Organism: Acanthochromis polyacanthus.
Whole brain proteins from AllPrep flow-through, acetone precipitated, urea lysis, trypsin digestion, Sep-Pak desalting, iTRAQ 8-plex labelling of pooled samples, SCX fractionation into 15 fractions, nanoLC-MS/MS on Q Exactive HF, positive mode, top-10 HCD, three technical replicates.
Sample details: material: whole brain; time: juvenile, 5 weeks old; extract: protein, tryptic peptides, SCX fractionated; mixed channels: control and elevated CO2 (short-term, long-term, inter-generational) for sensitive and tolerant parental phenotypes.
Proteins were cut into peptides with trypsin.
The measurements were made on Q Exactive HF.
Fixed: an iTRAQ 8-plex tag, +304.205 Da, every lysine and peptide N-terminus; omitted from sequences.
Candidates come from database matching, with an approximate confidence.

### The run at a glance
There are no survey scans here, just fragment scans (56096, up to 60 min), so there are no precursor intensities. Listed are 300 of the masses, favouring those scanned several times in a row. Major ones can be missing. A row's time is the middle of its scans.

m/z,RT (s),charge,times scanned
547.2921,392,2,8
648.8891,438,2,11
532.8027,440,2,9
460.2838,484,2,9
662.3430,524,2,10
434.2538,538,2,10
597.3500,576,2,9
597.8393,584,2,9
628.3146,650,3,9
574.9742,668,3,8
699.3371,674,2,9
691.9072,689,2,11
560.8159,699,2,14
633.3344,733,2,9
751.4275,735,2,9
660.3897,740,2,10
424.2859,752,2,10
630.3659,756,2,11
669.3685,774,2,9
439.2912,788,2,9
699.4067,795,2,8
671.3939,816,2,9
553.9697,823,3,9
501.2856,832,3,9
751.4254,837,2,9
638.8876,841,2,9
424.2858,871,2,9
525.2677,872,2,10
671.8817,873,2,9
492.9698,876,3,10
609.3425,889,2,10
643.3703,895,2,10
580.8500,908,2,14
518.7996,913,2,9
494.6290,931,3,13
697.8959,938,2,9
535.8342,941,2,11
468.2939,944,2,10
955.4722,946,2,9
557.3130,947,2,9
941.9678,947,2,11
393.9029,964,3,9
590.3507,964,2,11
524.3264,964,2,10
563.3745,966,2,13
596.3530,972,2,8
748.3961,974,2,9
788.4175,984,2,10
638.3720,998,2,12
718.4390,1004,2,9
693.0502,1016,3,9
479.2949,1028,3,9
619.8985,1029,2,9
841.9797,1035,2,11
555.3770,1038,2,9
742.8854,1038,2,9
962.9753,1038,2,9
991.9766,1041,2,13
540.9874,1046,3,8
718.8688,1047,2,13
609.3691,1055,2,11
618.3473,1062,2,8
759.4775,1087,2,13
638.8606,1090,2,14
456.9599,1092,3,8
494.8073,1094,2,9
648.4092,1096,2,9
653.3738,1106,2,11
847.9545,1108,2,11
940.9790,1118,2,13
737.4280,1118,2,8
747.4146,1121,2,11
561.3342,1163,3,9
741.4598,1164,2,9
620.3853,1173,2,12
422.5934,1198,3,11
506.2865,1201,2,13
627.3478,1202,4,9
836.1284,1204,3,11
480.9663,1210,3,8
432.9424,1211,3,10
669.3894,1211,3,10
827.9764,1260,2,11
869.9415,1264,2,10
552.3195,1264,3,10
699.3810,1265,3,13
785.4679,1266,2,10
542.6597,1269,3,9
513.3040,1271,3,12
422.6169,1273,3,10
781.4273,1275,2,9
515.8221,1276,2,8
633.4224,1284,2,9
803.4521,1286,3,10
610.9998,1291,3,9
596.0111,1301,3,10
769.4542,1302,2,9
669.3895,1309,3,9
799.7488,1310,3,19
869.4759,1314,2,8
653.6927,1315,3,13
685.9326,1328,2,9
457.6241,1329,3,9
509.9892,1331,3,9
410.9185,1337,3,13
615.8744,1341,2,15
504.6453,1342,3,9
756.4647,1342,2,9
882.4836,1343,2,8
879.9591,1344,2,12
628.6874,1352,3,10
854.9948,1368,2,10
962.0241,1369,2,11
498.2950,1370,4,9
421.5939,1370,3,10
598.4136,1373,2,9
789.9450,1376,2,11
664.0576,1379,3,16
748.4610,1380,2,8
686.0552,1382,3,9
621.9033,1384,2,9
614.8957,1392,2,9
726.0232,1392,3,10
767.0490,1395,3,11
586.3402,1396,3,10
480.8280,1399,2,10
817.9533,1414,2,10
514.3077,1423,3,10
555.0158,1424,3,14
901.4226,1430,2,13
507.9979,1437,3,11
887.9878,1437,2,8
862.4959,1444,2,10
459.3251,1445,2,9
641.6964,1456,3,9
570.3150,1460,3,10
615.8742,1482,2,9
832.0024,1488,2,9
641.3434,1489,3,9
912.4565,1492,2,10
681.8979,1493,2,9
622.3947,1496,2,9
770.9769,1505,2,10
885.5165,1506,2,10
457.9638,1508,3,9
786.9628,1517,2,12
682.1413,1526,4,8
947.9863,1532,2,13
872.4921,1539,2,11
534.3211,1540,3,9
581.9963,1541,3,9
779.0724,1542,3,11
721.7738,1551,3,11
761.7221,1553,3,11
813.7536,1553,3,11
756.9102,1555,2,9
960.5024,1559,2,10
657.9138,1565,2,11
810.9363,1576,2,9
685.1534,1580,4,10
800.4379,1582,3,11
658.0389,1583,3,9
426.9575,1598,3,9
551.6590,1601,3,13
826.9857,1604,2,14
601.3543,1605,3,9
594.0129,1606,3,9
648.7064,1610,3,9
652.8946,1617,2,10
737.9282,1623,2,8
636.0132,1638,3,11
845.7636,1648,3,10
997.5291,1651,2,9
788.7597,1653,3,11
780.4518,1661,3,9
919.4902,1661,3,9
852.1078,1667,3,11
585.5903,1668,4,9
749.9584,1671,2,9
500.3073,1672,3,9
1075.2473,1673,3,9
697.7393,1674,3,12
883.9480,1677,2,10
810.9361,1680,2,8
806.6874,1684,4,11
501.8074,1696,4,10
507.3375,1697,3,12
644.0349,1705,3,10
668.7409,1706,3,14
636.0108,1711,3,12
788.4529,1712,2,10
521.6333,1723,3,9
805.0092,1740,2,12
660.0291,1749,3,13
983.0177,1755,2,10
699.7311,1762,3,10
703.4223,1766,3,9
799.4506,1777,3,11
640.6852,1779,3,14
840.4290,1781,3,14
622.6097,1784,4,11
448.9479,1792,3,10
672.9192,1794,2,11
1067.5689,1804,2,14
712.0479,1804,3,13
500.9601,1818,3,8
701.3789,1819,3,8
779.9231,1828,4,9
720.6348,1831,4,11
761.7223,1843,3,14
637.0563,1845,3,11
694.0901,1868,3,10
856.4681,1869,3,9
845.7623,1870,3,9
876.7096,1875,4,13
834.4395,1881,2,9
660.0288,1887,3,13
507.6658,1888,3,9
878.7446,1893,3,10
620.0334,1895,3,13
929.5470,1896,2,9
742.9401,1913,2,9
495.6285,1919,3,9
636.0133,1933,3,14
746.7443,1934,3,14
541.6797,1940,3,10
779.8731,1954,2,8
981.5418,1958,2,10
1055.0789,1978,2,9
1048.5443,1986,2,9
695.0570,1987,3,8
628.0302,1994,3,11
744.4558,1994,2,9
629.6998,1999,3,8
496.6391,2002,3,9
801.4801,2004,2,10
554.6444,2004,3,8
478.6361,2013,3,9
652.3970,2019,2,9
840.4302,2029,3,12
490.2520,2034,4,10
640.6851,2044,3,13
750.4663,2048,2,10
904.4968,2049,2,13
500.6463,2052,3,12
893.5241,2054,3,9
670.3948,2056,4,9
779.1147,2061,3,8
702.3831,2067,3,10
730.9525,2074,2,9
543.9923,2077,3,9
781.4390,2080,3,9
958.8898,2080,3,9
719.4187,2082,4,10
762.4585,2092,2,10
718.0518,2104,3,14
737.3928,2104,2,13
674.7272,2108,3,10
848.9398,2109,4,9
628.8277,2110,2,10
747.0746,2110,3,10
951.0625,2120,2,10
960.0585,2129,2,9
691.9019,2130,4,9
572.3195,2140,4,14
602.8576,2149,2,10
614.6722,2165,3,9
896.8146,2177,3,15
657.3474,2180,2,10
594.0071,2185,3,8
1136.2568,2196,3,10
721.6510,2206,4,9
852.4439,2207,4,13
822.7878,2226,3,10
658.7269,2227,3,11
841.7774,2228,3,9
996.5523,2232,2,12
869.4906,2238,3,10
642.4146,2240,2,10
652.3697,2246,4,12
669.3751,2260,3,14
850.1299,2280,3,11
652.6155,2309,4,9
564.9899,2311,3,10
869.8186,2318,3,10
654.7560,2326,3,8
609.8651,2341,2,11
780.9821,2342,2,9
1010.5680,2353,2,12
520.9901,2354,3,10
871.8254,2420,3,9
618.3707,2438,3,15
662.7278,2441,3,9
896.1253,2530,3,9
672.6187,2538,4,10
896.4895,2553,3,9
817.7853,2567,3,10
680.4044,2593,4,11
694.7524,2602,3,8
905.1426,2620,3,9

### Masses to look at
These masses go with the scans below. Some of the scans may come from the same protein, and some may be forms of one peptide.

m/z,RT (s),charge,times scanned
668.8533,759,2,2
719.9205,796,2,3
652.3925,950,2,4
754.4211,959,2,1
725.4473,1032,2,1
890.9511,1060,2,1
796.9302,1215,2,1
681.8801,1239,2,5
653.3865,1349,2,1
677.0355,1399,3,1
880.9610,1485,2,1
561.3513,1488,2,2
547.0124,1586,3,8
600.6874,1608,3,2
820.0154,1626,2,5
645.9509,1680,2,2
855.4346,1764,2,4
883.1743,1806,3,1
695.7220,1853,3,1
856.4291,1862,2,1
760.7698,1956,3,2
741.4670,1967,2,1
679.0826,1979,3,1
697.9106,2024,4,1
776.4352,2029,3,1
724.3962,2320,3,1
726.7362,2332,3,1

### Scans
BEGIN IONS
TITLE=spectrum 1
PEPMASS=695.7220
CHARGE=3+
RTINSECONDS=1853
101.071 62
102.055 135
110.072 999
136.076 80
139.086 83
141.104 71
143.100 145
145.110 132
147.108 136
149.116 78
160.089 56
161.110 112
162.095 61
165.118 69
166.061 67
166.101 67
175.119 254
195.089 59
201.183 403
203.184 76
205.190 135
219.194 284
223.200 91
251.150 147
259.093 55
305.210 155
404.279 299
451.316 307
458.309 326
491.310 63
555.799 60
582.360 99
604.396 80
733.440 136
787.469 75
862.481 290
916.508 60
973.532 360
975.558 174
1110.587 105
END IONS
Peptide call: VSLEELHGETLDLGLR
Confidence in the match: 99%
Marked peaks: imm. H = 110.072; y9 = 973.532; y4 = 458.309; b1 = 404.279; b5 = 862.481; y1 = 175.119; b6 = 975.558; cleaved tag = 305.210; internal-LH = 251.150; b4 = 733.440; imm. E = 102.055; y10 = 1110.587; b3 = 604.396; y7 = 787.469; b2 = 491.310; y8 = 916.508; y10^2+ = 555.799; internal-HG = 195.089; internal-EE = 259.093

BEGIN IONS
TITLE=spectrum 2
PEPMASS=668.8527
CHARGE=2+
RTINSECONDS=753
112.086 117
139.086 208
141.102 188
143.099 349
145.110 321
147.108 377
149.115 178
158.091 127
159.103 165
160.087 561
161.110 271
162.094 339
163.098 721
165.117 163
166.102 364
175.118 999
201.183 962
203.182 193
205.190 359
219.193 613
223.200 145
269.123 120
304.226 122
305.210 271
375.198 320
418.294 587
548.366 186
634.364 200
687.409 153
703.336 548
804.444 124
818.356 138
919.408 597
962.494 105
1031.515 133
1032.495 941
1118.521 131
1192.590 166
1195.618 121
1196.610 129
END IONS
Peptide call: ITDQAEAER
Confidence in the match: 99%
Marked peaks: y1 = 175.118; y8 = 919.408; b1 = 418.294; y6 = 703.336; y3 = 375.198; cleaved tag = 305.210; b3 = 634.364; y7 = 818.356; y1-NH3 = 158.091; imm. R-NH3 = 112.086; b6 = 962.494

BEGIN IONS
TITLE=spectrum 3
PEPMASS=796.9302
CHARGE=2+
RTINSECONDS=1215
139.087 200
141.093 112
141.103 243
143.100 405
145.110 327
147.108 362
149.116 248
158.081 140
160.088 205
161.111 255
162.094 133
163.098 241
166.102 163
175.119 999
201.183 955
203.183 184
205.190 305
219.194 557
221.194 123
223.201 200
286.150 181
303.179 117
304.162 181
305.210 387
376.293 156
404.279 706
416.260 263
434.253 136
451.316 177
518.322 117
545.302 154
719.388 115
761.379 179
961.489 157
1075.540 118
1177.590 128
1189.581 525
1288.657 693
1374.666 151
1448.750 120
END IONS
Peptide call: VNNSLSEELQR
Confidence in the match: 99%
Marked peaks: y1 = 175.119; b1 = 404.279; y10 = 1189.581; cleaved tag = 305.210; y3 = 416.260; y2-NH3 = 286.150; y6 = 761.379; y8 = 961.489; a1 = 376.293; y4 = 545.302; b8 = 1177.590; y9 = 1075.540; b2 = 518.322; y2 = 303.179; b4 = 719.388

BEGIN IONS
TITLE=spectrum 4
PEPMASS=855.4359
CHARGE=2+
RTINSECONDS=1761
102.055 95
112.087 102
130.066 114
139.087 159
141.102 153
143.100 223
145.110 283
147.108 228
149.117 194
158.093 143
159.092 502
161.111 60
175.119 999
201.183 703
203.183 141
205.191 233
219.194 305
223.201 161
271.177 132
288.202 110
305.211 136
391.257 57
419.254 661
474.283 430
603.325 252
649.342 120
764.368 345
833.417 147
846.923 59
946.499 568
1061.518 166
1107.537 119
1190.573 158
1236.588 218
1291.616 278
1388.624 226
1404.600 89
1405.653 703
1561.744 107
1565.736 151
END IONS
Peptide call: NTEDLTEEWLR
Confidence in the match: 99%
Marked peaks: y1 = 175.119; b9-NH3 = 1405.653; b1 = 419.254; y7 = 946.499; imm. W = 159.092; y3 = 474.283; b4 = 764.368; y10 = 1291.616; y4 = 603.325; b8 = 1236.588; y8 = 1061.518; y9 = 1190.573; y6 = 833.417; y1-NH3 = 158.093; cleaved tag = 305.211; y2-NH3 = 271.177; b3 = 649.342; b7 = 1107.537; y2 = 288.202; imm. R-NH3 = 112.087; imm. E = 102.055; parent-NH3^2+ = 846.923; a1 = 391.257

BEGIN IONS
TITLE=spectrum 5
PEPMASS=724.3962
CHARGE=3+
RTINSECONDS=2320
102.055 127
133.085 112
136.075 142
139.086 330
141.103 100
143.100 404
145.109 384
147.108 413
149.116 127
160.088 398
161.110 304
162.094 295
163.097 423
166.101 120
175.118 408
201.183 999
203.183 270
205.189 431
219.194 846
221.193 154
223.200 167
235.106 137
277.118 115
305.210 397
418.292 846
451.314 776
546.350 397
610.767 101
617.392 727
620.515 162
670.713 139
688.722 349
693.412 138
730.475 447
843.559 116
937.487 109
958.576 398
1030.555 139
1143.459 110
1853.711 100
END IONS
Peptide call: LQALLDFEEDGGQK
Confidence in the match: 99%
Marked peaks: b1 = 418.292; y1 = 451.314; b3 = 617.392; b4 = 730.475; b6 = 958.576; b2 = 546.350; cleaved tag = 305.210; y4 = 693.412; imm. E = 102.055; b5 = 843.559; y6 = 937.487

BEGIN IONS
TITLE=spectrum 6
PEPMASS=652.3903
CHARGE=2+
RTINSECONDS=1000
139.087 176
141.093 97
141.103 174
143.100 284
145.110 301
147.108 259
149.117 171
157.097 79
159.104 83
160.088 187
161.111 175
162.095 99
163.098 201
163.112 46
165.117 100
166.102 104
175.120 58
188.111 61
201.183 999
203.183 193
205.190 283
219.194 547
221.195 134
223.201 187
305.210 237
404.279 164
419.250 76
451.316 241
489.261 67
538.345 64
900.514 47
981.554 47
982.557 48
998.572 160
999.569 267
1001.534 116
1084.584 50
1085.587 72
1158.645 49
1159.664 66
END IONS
Peptide call: unknown

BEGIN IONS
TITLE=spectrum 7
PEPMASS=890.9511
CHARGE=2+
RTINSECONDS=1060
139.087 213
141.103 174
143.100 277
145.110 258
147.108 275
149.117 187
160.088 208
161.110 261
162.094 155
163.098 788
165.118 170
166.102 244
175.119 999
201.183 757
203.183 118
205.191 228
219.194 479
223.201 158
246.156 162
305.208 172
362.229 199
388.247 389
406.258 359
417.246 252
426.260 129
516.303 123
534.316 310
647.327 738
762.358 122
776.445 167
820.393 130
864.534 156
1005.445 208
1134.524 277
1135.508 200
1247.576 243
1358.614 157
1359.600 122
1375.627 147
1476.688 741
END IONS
Peptide call: TQLEDQDTEIER
Confidence in the match: 90%
Marked peaks: y1 = 175.119; y5 = 647.327; b1 = 406.258; b2 = 534.316; y3 = 417.246; y10 = 1247.576; y8 = 1005.445; b4 = 776.445; y11-NH3 = 1358.614; y11 = 1375.627; b2-H2O = 516.303; y6 = 762.358

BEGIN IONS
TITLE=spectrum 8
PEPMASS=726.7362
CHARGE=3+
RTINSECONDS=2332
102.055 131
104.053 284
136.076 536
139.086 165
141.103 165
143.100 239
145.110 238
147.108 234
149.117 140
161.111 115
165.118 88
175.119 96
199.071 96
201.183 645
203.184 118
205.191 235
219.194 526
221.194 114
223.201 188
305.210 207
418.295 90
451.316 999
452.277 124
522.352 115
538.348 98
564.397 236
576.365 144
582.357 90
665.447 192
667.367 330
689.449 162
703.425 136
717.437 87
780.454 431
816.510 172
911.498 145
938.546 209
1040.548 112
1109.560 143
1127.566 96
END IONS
Peptide call: FSQLMESLGSETLK
Confidence in the match: 99%
Marked peaks: y1 = 451.316; b4 = 780.454; b3 = 667.367; imm. M = 104.053; y2 = 564.397; y6 = 938.546; cleaved tag = 305.210; y3 = 665.447; b5 = 911.498; b7-H2O = 1109.560; imm. E = 102.055; b1 = 452.277; b6 = 1040.548; b7 = 1127.566

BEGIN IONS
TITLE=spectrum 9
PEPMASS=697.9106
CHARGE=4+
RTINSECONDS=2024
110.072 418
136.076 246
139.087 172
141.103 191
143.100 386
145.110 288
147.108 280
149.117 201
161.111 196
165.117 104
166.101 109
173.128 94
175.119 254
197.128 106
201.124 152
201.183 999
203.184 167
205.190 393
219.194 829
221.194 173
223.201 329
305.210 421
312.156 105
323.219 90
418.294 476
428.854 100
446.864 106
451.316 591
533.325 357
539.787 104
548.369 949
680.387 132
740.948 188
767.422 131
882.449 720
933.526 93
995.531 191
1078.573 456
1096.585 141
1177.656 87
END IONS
Peptide call: IDFSDITVLGDINTKPK
Confidence in the match: 99%
Marked peaks: y2 = 548.369; b5 = 882.449; y1 = 451.316; b1 = 418.294; b7-H2O = 1078.573; cleaved tag = 305.210; b2 = 533.325; b6 = 995.531; y8^2+ = 740.948; b7 = 1096.585; b3 = 680.387; b4 = 767.422

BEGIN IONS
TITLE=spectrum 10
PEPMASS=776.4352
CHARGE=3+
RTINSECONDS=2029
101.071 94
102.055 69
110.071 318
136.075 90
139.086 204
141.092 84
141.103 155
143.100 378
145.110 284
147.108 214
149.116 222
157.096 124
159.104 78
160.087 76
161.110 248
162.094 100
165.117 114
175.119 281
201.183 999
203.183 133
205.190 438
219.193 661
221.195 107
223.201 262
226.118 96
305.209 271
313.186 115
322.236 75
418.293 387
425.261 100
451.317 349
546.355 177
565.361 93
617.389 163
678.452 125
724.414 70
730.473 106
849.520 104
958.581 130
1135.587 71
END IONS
Compared with scan 5, the neutral mass is about 156.12 Da heavier. The peaks in common include that scan's b1, b2, b3, b4 and b6. Shifted by that mass: scan 5's y4 to 849.520 (y5 here).
Peptide call: LQALLDFEEDGGQKR
Confidence in the match: 99%
Marked peaks: b1 = 418.293; y1 = 175.119; cleaved tag = 305.209; b2 = 546.355; b3 = 617.389; b6 = 958.581; b4 = 730.473; y5 = 849.520; y5^2+ = 425.261; imm. Q = 101.071; imm. E = 102.055

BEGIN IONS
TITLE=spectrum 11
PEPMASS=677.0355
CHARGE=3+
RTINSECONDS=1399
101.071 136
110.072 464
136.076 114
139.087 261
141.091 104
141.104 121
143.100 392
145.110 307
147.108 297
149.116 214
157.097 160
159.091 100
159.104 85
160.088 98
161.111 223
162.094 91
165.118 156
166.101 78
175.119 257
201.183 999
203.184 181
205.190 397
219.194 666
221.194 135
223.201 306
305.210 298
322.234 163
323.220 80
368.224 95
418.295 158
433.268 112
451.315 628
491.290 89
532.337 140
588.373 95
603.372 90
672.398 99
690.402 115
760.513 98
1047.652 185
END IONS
Peptide call: GAVASVQFDDFHK
Confidence in the match: 99%
Marked peaks: y1 = 451.315; imm. H = 110.072; cleaved tag = 305.210; b3 = 532.337; imm. Q = 101.071; b5 = 690.402; b2 = 433.268; b5-H2O = 672.398; y2 = 588.373; y3^2+ = 368.224; b4 = 603.372

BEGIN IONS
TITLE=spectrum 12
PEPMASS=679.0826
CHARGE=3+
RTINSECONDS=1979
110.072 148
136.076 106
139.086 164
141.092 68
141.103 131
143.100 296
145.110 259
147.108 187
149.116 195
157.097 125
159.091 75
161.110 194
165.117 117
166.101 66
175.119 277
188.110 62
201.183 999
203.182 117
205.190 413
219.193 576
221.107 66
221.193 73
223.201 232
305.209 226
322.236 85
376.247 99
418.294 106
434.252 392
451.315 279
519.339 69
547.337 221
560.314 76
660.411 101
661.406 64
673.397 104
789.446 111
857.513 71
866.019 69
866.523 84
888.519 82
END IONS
Peptide call: ELPAKVEALLTSR
Confidence in the match: 99%
Marked peaks: b1 = 434.252; y1 = 175.119; b2 = 547.337; y7 = 789.446; parent-NH3^3+ = 673.397; y6 = 660.411; y8 = 888.519; a2 = 519.339

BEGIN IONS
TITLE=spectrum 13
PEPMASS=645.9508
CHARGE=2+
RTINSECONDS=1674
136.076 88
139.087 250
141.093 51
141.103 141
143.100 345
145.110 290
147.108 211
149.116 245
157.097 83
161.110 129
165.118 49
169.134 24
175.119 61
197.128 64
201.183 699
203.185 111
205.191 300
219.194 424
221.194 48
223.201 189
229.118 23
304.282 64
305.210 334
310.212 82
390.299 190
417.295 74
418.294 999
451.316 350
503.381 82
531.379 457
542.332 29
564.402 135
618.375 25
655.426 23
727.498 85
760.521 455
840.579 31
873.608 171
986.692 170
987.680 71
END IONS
Peptide call: not identified

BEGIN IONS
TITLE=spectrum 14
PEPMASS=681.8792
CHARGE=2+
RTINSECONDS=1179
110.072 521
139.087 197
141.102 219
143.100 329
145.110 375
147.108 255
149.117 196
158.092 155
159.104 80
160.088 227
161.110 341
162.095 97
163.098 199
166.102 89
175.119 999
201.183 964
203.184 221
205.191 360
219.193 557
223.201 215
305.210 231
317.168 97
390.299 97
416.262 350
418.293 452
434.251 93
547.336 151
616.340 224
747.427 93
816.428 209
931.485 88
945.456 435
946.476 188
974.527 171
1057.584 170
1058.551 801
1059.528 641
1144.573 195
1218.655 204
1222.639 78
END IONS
Peptide call: IEAEAELQR
Confidence in the match: 99%
Marked peaks: y1 = 175.119; b1 = 418.293; y8 = 945.456; y3 = 416.262; cleaved tag = 305.210; y5 = 616.340; y7 = 816.428; y1-NH3 = 158.092; b2 = 547.336; a1 = 390.299; b4 = 747.427

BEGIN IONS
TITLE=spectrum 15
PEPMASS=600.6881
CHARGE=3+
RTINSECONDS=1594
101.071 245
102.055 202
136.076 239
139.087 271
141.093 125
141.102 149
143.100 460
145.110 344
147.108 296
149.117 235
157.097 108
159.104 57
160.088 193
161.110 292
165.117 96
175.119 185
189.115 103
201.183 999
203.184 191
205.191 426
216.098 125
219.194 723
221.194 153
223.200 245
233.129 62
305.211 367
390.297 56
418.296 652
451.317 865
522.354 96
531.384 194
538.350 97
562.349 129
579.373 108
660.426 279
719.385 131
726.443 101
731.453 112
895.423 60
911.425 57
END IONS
Peptide call: LLEASQQFQK
Confidence in the match: 99%
Marked peaks: y1 = 451.317; b1 = 418.296; cleaved tag = 305.211; b3 = 660.426; imm. Q = 101.071; imm. E = 102.055; b2 = 531.384; y2-NH3 = 562.349; b4 = 731.453; y2 = 579.373; y3 = 726.443; a1 = 390.297

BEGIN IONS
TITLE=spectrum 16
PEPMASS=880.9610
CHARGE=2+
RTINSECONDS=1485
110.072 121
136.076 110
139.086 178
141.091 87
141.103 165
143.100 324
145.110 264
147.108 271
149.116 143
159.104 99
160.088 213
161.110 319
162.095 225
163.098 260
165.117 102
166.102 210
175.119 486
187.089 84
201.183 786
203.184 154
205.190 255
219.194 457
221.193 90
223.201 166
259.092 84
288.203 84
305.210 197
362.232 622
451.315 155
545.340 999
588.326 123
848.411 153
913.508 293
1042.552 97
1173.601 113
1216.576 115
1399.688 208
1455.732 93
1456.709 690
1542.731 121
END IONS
Peptide call: GPEMEGPVDGSIIR
Confidence in the match: 99%
Marked peaks: y5 = 545.340; b1 = 362.232; y1 = 175.119; y9 = 913.508; y13 = 1399.688; cleaved tag = 305.210; b5 = 848.411; b3 = 588.326; b9 = 1216.576; y11 = 1173.601; y10 = 1042.552; y2 = 288.203

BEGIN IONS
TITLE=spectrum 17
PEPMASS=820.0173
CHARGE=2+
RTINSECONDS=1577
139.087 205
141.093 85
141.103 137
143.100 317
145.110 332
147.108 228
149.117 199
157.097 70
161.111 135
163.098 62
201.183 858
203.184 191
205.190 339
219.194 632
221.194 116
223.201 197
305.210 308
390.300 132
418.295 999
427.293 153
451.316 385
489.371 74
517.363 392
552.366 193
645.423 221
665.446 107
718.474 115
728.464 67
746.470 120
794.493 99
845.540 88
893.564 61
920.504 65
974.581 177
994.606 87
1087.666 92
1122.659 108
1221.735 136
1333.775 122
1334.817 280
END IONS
Peptide call: LVQTVELTK
Confidence in the match: 99%
Marked peaks: b1 = 418.295; b2 = 517.363; y1 = 451.316; cleaved tag = 305.210; b3 = 645.423; y2 = 552.366; b6 = 974.581; y8 = 1221.735; a1 = 390.300; b4 = 746.470; a4 = 718.474; y7 = 1122.659; y3 = 665.446; y4 = 794.493; b7 = 1087.666; b5 = 845.540; y6 = 994.606; a2 = 489.371; b4-H2O = 728.464; y5 = 893.564

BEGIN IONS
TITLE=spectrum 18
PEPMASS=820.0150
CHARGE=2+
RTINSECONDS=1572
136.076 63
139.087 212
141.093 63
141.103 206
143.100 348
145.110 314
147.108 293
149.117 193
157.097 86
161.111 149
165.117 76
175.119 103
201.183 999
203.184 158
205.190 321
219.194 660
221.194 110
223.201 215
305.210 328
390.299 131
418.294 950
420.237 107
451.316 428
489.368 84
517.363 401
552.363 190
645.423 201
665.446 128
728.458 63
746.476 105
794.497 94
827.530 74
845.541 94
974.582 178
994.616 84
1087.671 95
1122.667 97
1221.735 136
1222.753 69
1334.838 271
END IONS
The same precursor as scan 17 and at about the same time. The peaks in common include scan 17's b7, y1, y2, y3, y4, y6, y7 and y8.
Peptide call: LVQTVELTK
Confidence in the match: 99%
Marked peaks: b1 = 418.294; y1 = 451.316; b2 = 517.363; cleaved tag = 305.210; b3 = 645.423; y2 = 552.363; b6 = 974.582; y8 = 1221.735; a1 = 390.299; y3 = 665.446; b4 = 746.476; y7 = 1122.667; b7 = 1087.671; b5 = 845.541; y4 = 794.497; y6 = 994.616; a2 = 489.368; b5-H2O = 827.530; b4-H2O = 728.458

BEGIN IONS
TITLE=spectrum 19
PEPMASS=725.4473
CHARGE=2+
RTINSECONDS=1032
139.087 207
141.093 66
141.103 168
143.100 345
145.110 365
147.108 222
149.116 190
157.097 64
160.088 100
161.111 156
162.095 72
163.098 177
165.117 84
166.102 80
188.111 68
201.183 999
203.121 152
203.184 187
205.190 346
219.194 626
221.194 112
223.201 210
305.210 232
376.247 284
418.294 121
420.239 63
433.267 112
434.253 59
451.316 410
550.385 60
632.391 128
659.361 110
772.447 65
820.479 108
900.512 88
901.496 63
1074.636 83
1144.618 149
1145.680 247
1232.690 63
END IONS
Peptide call: AGPELQVK
Confidence in the match: 99%
Marked peaks: y1 = 451.316; b1 = 376.247; cleaved tag = 305.210; b2 = 433.267; b4 = 659.361; b6 = 900.512; y7 = 1074.636; b5 = 772.447; y2 = 550.385

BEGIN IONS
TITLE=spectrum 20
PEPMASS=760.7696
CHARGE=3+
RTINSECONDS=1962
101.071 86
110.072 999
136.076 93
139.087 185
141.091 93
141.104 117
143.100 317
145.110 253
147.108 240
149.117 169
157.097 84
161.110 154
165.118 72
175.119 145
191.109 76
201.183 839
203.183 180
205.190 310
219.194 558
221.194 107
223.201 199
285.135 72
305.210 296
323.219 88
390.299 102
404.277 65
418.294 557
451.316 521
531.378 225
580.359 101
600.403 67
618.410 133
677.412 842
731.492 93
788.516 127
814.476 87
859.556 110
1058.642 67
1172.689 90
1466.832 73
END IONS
Peptide call: LLSLGAQANFFHPEK
Confidence in the match: 99%
Marked peaks: imm. H = 110.072; y3 = 677.412; b1 = 418.294; y1 = 451.316; cleaved tag = 305.210; b2 = 531.378; b3 = 618.410; b5 = 788.516; b6 = 859.556; a1 = 390.299; y2 = 580.359; b4 = 731.492; b9 = 1172.689; y4 = 814.476; imm. Q = 101.071; b11 = 1466.832; internal-FH = 285.135; b3-H2O = 600.403; b8 = 1058.642

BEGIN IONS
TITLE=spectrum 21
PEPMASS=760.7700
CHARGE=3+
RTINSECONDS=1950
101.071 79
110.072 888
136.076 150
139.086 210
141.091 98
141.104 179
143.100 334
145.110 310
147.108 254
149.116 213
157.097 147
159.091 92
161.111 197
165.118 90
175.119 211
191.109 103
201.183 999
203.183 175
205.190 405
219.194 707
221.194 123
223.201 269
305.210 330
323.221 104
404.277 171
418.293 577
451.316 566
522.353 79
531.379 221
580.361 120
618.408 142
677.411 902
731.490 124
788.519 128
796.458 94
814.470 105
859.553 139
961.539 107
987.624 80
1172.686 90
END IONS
Same precursor as scan 20 and at about the same time. Shared peaks include that scan's b4, b5, b6, b9, y1, y2, y3 and y4.
Peptide call: LLSLGAQANFFHPEK
Confidence in the match: 99%
Marked peaks: y3 = 677.411; imm. H = 110.072; b1 = 418.293; y1 = 451.316; cleaved tag = 305.210; b2 = 531.379; b3 = 618.408; b6 = 859.553; b5 = 788.519; b4 = 731.490; y2 = 580.361; y5 = 961.539; y4 = 814.470; y4-H2O = 796.458; b9 = 1172.686; b7 = 987.624; imm. Q = 101.071

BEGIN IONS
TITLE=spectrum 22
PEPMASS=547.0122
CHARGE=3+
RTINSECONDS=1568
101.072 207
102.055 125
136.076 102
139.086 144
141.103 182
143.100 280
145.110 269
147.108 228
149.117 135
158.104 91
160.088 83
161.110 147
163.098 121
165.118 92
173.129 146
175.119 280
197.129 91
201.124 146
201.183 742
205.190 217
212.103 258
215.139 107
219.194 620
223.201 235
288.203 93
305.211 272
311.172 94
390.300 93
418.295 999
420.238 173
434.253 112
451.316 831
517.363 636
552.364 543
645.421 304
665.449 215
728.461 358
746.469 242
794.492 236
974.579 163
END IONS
The same neutral mass as scan 18, at another charge and at about the same time. Recurring here: scan 18's b2, b3, b4, b6, y1, y2, y3 and y4.
Peptide call: LVQTVELTK
Confidence in the match: 99%
Marked peaks: b1 = 418.295; y1 = 451.316; b2 = 517.363; y2 = 552.364; b4-H2O = 728.461; b3 = 645.421; cleaved tag = 305.211; b4 = 746.469; y4 = 794.492; y3 = 665.449; imm. Q = 101.072; b6 = 974.579; internal-TV-CO = 173.129; internal-TV = 201.124; imm. E = 102.055; internal-LT = 215.139; a1 = 390.300; internal-LT-H2O = 197.129

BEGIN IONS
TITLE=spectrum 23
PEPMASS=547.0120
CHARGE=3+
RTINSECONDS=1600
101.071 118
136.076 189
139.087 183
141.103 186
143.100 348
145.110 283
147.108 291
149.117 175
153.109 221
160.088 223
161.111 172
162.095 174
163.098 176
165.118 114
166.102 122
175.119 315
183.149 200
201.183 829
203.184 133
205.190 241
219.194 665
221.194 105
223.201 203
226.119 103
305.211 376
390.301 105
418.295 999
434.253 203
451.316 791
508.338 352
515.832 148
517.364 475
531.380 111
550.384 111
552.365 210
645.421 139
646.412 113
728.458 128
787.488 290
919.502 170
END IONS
The same precursor as scan 22. Recurring here: scan 22's b1, b2, b3, y1 and y2.
Peptide call: LVQTVELTK
Confidence in the match: 99%
Marked peaks: b1 = 418.295; y1 = 451.316; b2 = 517.364; cleaved tag = 305.211; y2 = 552.365; b3 = 645.421; b4-H2O = 728.458; imm. Q = 101.071; a1 = 390.301

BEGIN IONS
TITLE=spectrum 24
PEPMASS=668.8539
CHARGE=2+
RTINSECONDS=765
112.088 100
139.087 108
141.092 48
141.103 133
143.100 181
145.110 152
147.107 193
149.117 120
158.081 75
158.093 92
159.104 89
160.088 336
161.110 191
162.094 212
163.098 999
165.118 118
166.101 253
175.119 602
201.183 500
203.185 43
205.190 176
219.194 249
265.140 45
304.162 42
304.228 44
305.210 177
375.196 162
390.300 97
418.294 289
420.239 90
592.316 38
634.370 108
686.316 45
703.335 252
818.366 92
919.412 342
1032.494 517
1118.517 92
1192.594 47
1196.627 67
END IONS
Same precursor as scan 2 and at about the same time. The peaks in common include that scan's b1, b3, y1, y3, y6, y7 and y8.
Peptide call: ITDQAEAER
Confidence in the match: 99%
Marked peaks: y1 = 175.119; y8 = 919.412; b1 = 418.294; y6 = 703.335; cleaved tag = 305.210; y3 = 375.196; b3 = 634.370; imm. R-NH3 = 112.088; a1 = 390.300; y1-NH3 = 158.093; y7 = 818.366; y6-NH3 = 686.316; y2 = 304.162

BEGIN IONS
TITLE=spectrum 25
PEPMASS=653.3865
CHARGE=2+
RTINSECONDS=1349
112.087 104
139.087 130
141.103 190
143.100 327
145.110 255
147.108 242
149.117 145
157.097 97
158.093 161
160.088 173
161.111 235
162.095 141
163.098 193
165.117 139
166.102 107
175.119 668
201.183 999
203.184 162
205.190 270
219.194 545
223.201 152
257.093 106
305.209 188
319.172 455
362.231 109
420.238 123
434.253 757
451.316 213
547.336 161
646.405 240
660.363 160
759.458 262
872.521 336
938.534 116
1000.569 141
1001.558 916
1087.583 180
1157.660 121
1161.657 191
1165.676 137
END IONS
Peptide call: EIVLVEGSR
Confidence in the match: 99%
Marked peaks: b1 = 434.253; y1 = 175.119; y3 = 319.172; y8 = 872.521; b3 = 646.405; b2 = 547.336; y1-NH3 = 158.093; y6 = 660.363; imm. R-NH3 = 112.087

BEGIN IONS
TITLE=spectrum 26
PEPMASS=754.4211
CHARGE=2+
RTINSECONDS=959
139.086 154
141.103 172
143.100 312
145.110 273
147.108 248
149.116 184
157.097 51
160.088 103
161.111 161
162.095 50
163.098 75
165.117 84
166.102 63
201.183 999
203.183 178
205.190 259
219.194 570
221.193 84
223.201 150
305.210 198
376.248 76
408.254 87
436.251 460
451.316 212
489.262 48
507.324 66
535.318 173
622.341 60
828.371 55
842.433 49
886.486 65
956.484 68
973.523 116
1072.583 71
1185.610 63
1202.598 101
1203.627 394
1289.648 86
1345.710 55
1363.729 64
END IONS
Peptide call: MVSGYNTK
Confidence in the match: 99%
Marked peaks: b1 = 436.251; y1 = 451.316; cleaved tag = 305.210; b2 = 535.318; y6 = 973.523; a1 = 408.254; y7 = 1072.583; b6 = 956.484; a2 = 507.324; y5 = 886.486; b3 = 622.341; b5 = 842.433

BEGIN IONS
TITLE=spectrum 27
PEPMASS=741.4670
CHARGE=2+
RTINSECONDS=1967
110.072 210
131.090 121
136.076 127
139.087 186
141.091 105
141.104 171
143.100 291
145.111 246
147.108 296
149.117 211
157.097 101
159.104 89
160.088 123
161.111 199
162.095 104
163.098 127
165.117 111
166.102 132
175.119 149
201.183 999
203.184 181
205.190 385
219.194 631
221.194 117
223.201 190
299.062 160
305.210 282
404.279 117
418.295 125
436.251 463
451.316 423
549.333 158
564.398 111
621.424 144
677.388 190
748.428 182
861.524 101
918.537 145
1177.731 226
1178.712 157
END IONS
Peptide call: MLQALGLK
Confidence in the match: 99%
Marked peaks: b1 = 436.251; y1 = 451.316; cleaved tag = 305.210; b3 = 677.388; b4 = 748.428; b2 = 549.333; b6 = 918.537; y3 = 621.424; y2 = 564.398

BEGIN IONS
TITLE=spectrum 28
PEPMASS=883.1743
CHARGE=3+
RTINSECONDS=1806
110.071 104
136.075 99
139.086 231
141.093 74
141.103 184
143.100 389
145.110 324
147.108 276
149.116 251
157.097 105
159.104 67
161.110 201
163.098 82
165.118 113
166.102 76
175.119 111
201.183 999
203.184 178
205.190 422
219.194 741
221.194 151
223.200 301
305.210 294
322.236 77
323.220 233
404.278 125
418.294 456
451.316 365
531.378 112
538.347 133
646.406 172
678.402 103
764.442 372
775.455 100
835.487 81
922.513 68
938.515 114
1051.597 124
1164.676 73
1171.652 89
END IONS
Peptide call: unknown

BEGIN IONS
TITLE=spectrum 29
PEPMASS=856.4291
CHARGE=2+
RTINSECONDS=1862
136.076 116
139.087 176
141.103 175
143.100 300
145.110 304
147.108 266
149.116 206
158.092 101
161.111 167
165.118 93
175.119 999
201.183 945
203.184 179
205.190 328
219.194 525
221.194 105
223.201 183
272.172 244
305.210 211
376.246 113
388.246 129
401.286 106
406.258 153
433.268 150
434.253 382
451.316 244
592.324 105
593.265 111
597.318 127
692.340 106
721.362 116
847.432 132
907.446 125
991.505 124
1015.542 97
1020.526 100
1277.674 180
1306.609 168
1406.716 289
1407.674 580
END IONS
Peptide call: TGEEWLVTMADR
Confidence in the match: 90%
Marked peaks: y1 = 175.119; cleaved tag = 305.210; y11 = 1306.609; b1 = 406.258; parent-H2O^2+ = 847.432; b5 = 907.446; y8 = 991.505; b4 = 721.362; y5 = 593.265; y6 = 692.340; b3 = 592.324; y1-NH3 = 158.092; b6 = 1020.526

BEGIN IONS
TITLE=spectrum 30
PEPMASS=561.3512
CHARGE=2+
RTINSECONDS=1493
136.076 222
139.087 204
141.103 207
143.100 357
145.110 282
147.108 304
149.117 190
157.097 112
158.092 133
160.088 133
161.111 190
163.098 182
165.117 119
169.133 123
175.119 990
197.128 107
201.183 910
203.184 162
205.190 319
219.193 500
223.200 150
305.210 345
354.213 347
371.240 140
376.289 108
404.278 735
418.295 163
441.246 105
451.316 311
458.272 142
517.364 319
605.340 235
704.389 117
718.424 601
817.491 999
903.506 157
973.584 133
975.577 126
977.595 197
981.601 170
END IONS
Peptide call: VLFSPVR
Confidence in the match: 99%
Marked peaks: y1 = 175.119; b1 = 404.278; y6 = 718.424; y3-NH3 = 354.213; cleaved tag = 305.210; b2 = 517.364; y5 = 605.340; y4 = 458.272; y3 = 371.240; y1-NH3 = 158.092; a1 = 376.289; y4-NH3 = 441.246

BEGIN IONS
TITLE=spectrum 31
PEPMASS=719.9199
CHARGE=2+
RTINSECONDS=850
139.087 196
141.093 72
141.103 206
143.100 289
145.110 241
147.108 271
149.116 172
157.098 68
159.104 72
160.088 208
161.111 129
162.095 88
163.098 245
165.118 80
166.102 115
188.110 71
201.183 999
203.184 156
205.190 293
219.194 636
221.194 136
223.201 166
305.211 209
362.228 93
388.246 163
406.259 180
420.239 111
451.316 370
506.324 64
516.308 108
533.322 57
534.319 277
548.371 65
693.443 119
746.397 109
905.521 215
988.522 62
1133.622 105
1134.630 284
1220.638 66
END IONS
Peptide call: TQPDLEK
Confidence in the match: 95%
Marked peaks: y1 = 451.316; b2 = 534.319; y5 = 905.521; cleaved tag = 305.211; b1 = 406.259; y3 = 693.443; b4 = 746.397; b2-H2O = 516.308; a2 = 506.324; b6 = 988.522

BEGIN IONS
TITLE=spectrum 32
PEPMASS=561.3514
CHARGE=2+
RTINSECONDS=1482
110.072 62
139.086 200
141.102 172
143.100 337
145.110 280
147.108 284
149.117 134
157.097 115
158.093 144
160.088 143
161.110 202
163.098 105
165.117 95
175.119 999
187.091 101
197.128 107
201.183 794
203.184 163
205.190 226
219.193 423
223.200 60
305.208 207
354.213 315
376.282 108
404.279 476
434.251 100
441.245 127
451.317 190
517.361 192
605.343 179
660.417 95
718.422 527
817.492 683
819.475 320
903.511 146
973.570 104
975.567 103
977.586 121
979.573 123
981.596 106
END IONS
Same precursor as scan 30 and at about the same time. Shared peaks include scan 30's b1, b2, y1, y5 and y6.
Peptide call: VLFSPVR
Confidence in the match: 90%
Marked peaks: y1 = 175.119; y6 = 718.422; b1 = 404.279; y3-NH3 = 354.213; b2 = 517.361; y5 = 605.343; y1-NH3 = 158.093; y4-NH3 = 441.245; a1 = 376.282

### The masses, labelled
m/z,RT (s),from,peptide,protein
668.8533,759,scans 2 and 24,ITDQAEAER,Major vault protein (A0A3Q1G904)
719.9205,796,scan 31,TQPDLEK,"Scavenger receptor class B, member 2c (A0A3Q1FZQ2)"
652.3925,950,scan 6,unassigned,-
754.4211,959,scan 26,MVSGYNTK,"Scavenger receptor class B, member 2c (A0A3Q1FZQ2)"
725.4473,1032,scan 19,AGPELQVK,Major vault protein (A0A3Q1G904)
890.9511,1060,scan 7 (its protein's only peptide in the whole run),TQLEDQDTEIER,Ras protein-specific guanine nucleotide-releasing factor 2b (A0A3Q1GY89) (rests on one peptide)
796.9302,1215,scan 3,VNNSLSEELQR,G protein-coupled receptor kinase interacting ArfGAP 1 (A0A3Q1EFP3)
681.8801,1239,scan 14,IEAEAELQR,Major vault protein (A0A3Q1G904)
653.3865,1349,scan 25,EIVLVEGSR,"Scavenger receptor class B, member 2c (A0A3Q1FZQ2)"
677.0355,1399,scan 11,GAVASVQFDDFHK,Major vault protein (A0A3Q1G904)
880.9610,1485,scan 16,GPEMEGPVDGSIIR,Major vault protein (A0A3Q1G904)
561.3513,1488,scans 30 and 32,VLFSPVR,Major vault protein (A0A3Q1G904)
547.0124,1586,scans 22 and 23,LVQTVELTK,Glia maturation factor (A0A3Q1G873)
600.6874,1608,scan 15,LLEASQQFQK,Solute carrier family 12 member 2 (A0A3Q1GC36)
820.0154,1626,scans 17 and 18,LVQTVELTK,Glia maturation factor (A0A3Q1G873)
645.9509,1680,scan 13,unassigned,-
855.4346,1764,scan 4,NTEDLTEEWLR,Glia maturation factor (A0A3Q1G873)
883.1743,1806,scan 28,unassigned,-
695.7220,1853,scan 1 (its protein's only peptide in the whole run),VSLEELHGETLDLGLR,"Protein phosphatase, Mg2+/Mn2+ dependent, 1F (A0A3Q1ER27) (rests on one peptide)"
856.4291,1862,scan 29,TGEEWLVTMADR,Major vault protein (A0A3Q1G904)
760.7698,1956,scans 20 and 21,LLSLGAQANFFHPEK,G protein-coupled receptor kinase interacting ArfGAP 1 (A0A3Q1EFP3)
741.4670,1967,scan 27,MLQALGLK,Major vault protein (A0A3Q1G904)
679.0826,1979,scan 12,ELPAKVEALLTSR,Major vault protein (A0A3Q1G904)
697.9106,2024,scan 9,IDFSDITVLGDINTKPK,Solute carrier family 12 member 2 (A0A3Q1GC36)
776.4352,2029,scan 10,LQALLDFEEDGGQKR,Major vault protein (A0A3Q1G904)
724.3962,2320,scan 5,LQALLDFEEDGGQK,Major vault protein (A0A3Q1G904)
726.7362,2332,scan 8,FSQLMESLGSETLK,Major vault protein (A0A3Q1G904)

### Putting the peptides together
- Scans 2, 5, 8, 10, 11, 12, 14, 16, 19, 24, 27, 29, 30 and 32: 12 peptides of Major vault protein (A0A3Q1G904). These scans cover residues 9-22, 56-62, 136-150, 258-269, 450-462, 610-622, 712-720, 772-780, 814-827 and 832-847 of its 876 residues.
- Scans 3, 20 and 21: 2 peptides of G protein-coupled receptor kinase interacting ArfGAP 1 (A0A3Q1EFP3). These scans cover residues 152-166 and 452-462 of its 782 residues.
- Scans 4, 17, 18, 22 and 23: 2 peptides of Glia maturation factor (A0A3Q1G873). These scans cover residues 111-119 and 125-135 of its 142 residues.
- Scans 9 and 15: 2 peptides of Solute carrier family 12 member 2 (A0A3Q1GC36). These scans cover residues 932-941 and 1005-1021 of its 1136 residues.
- Scans 25, 26 and 31: 3 peptides of Scavenger receptor class B, member 2c (A0A3Q1FZQ2). These scans cover residues 42-50, 110-117 and 194-200 of its 520 residues.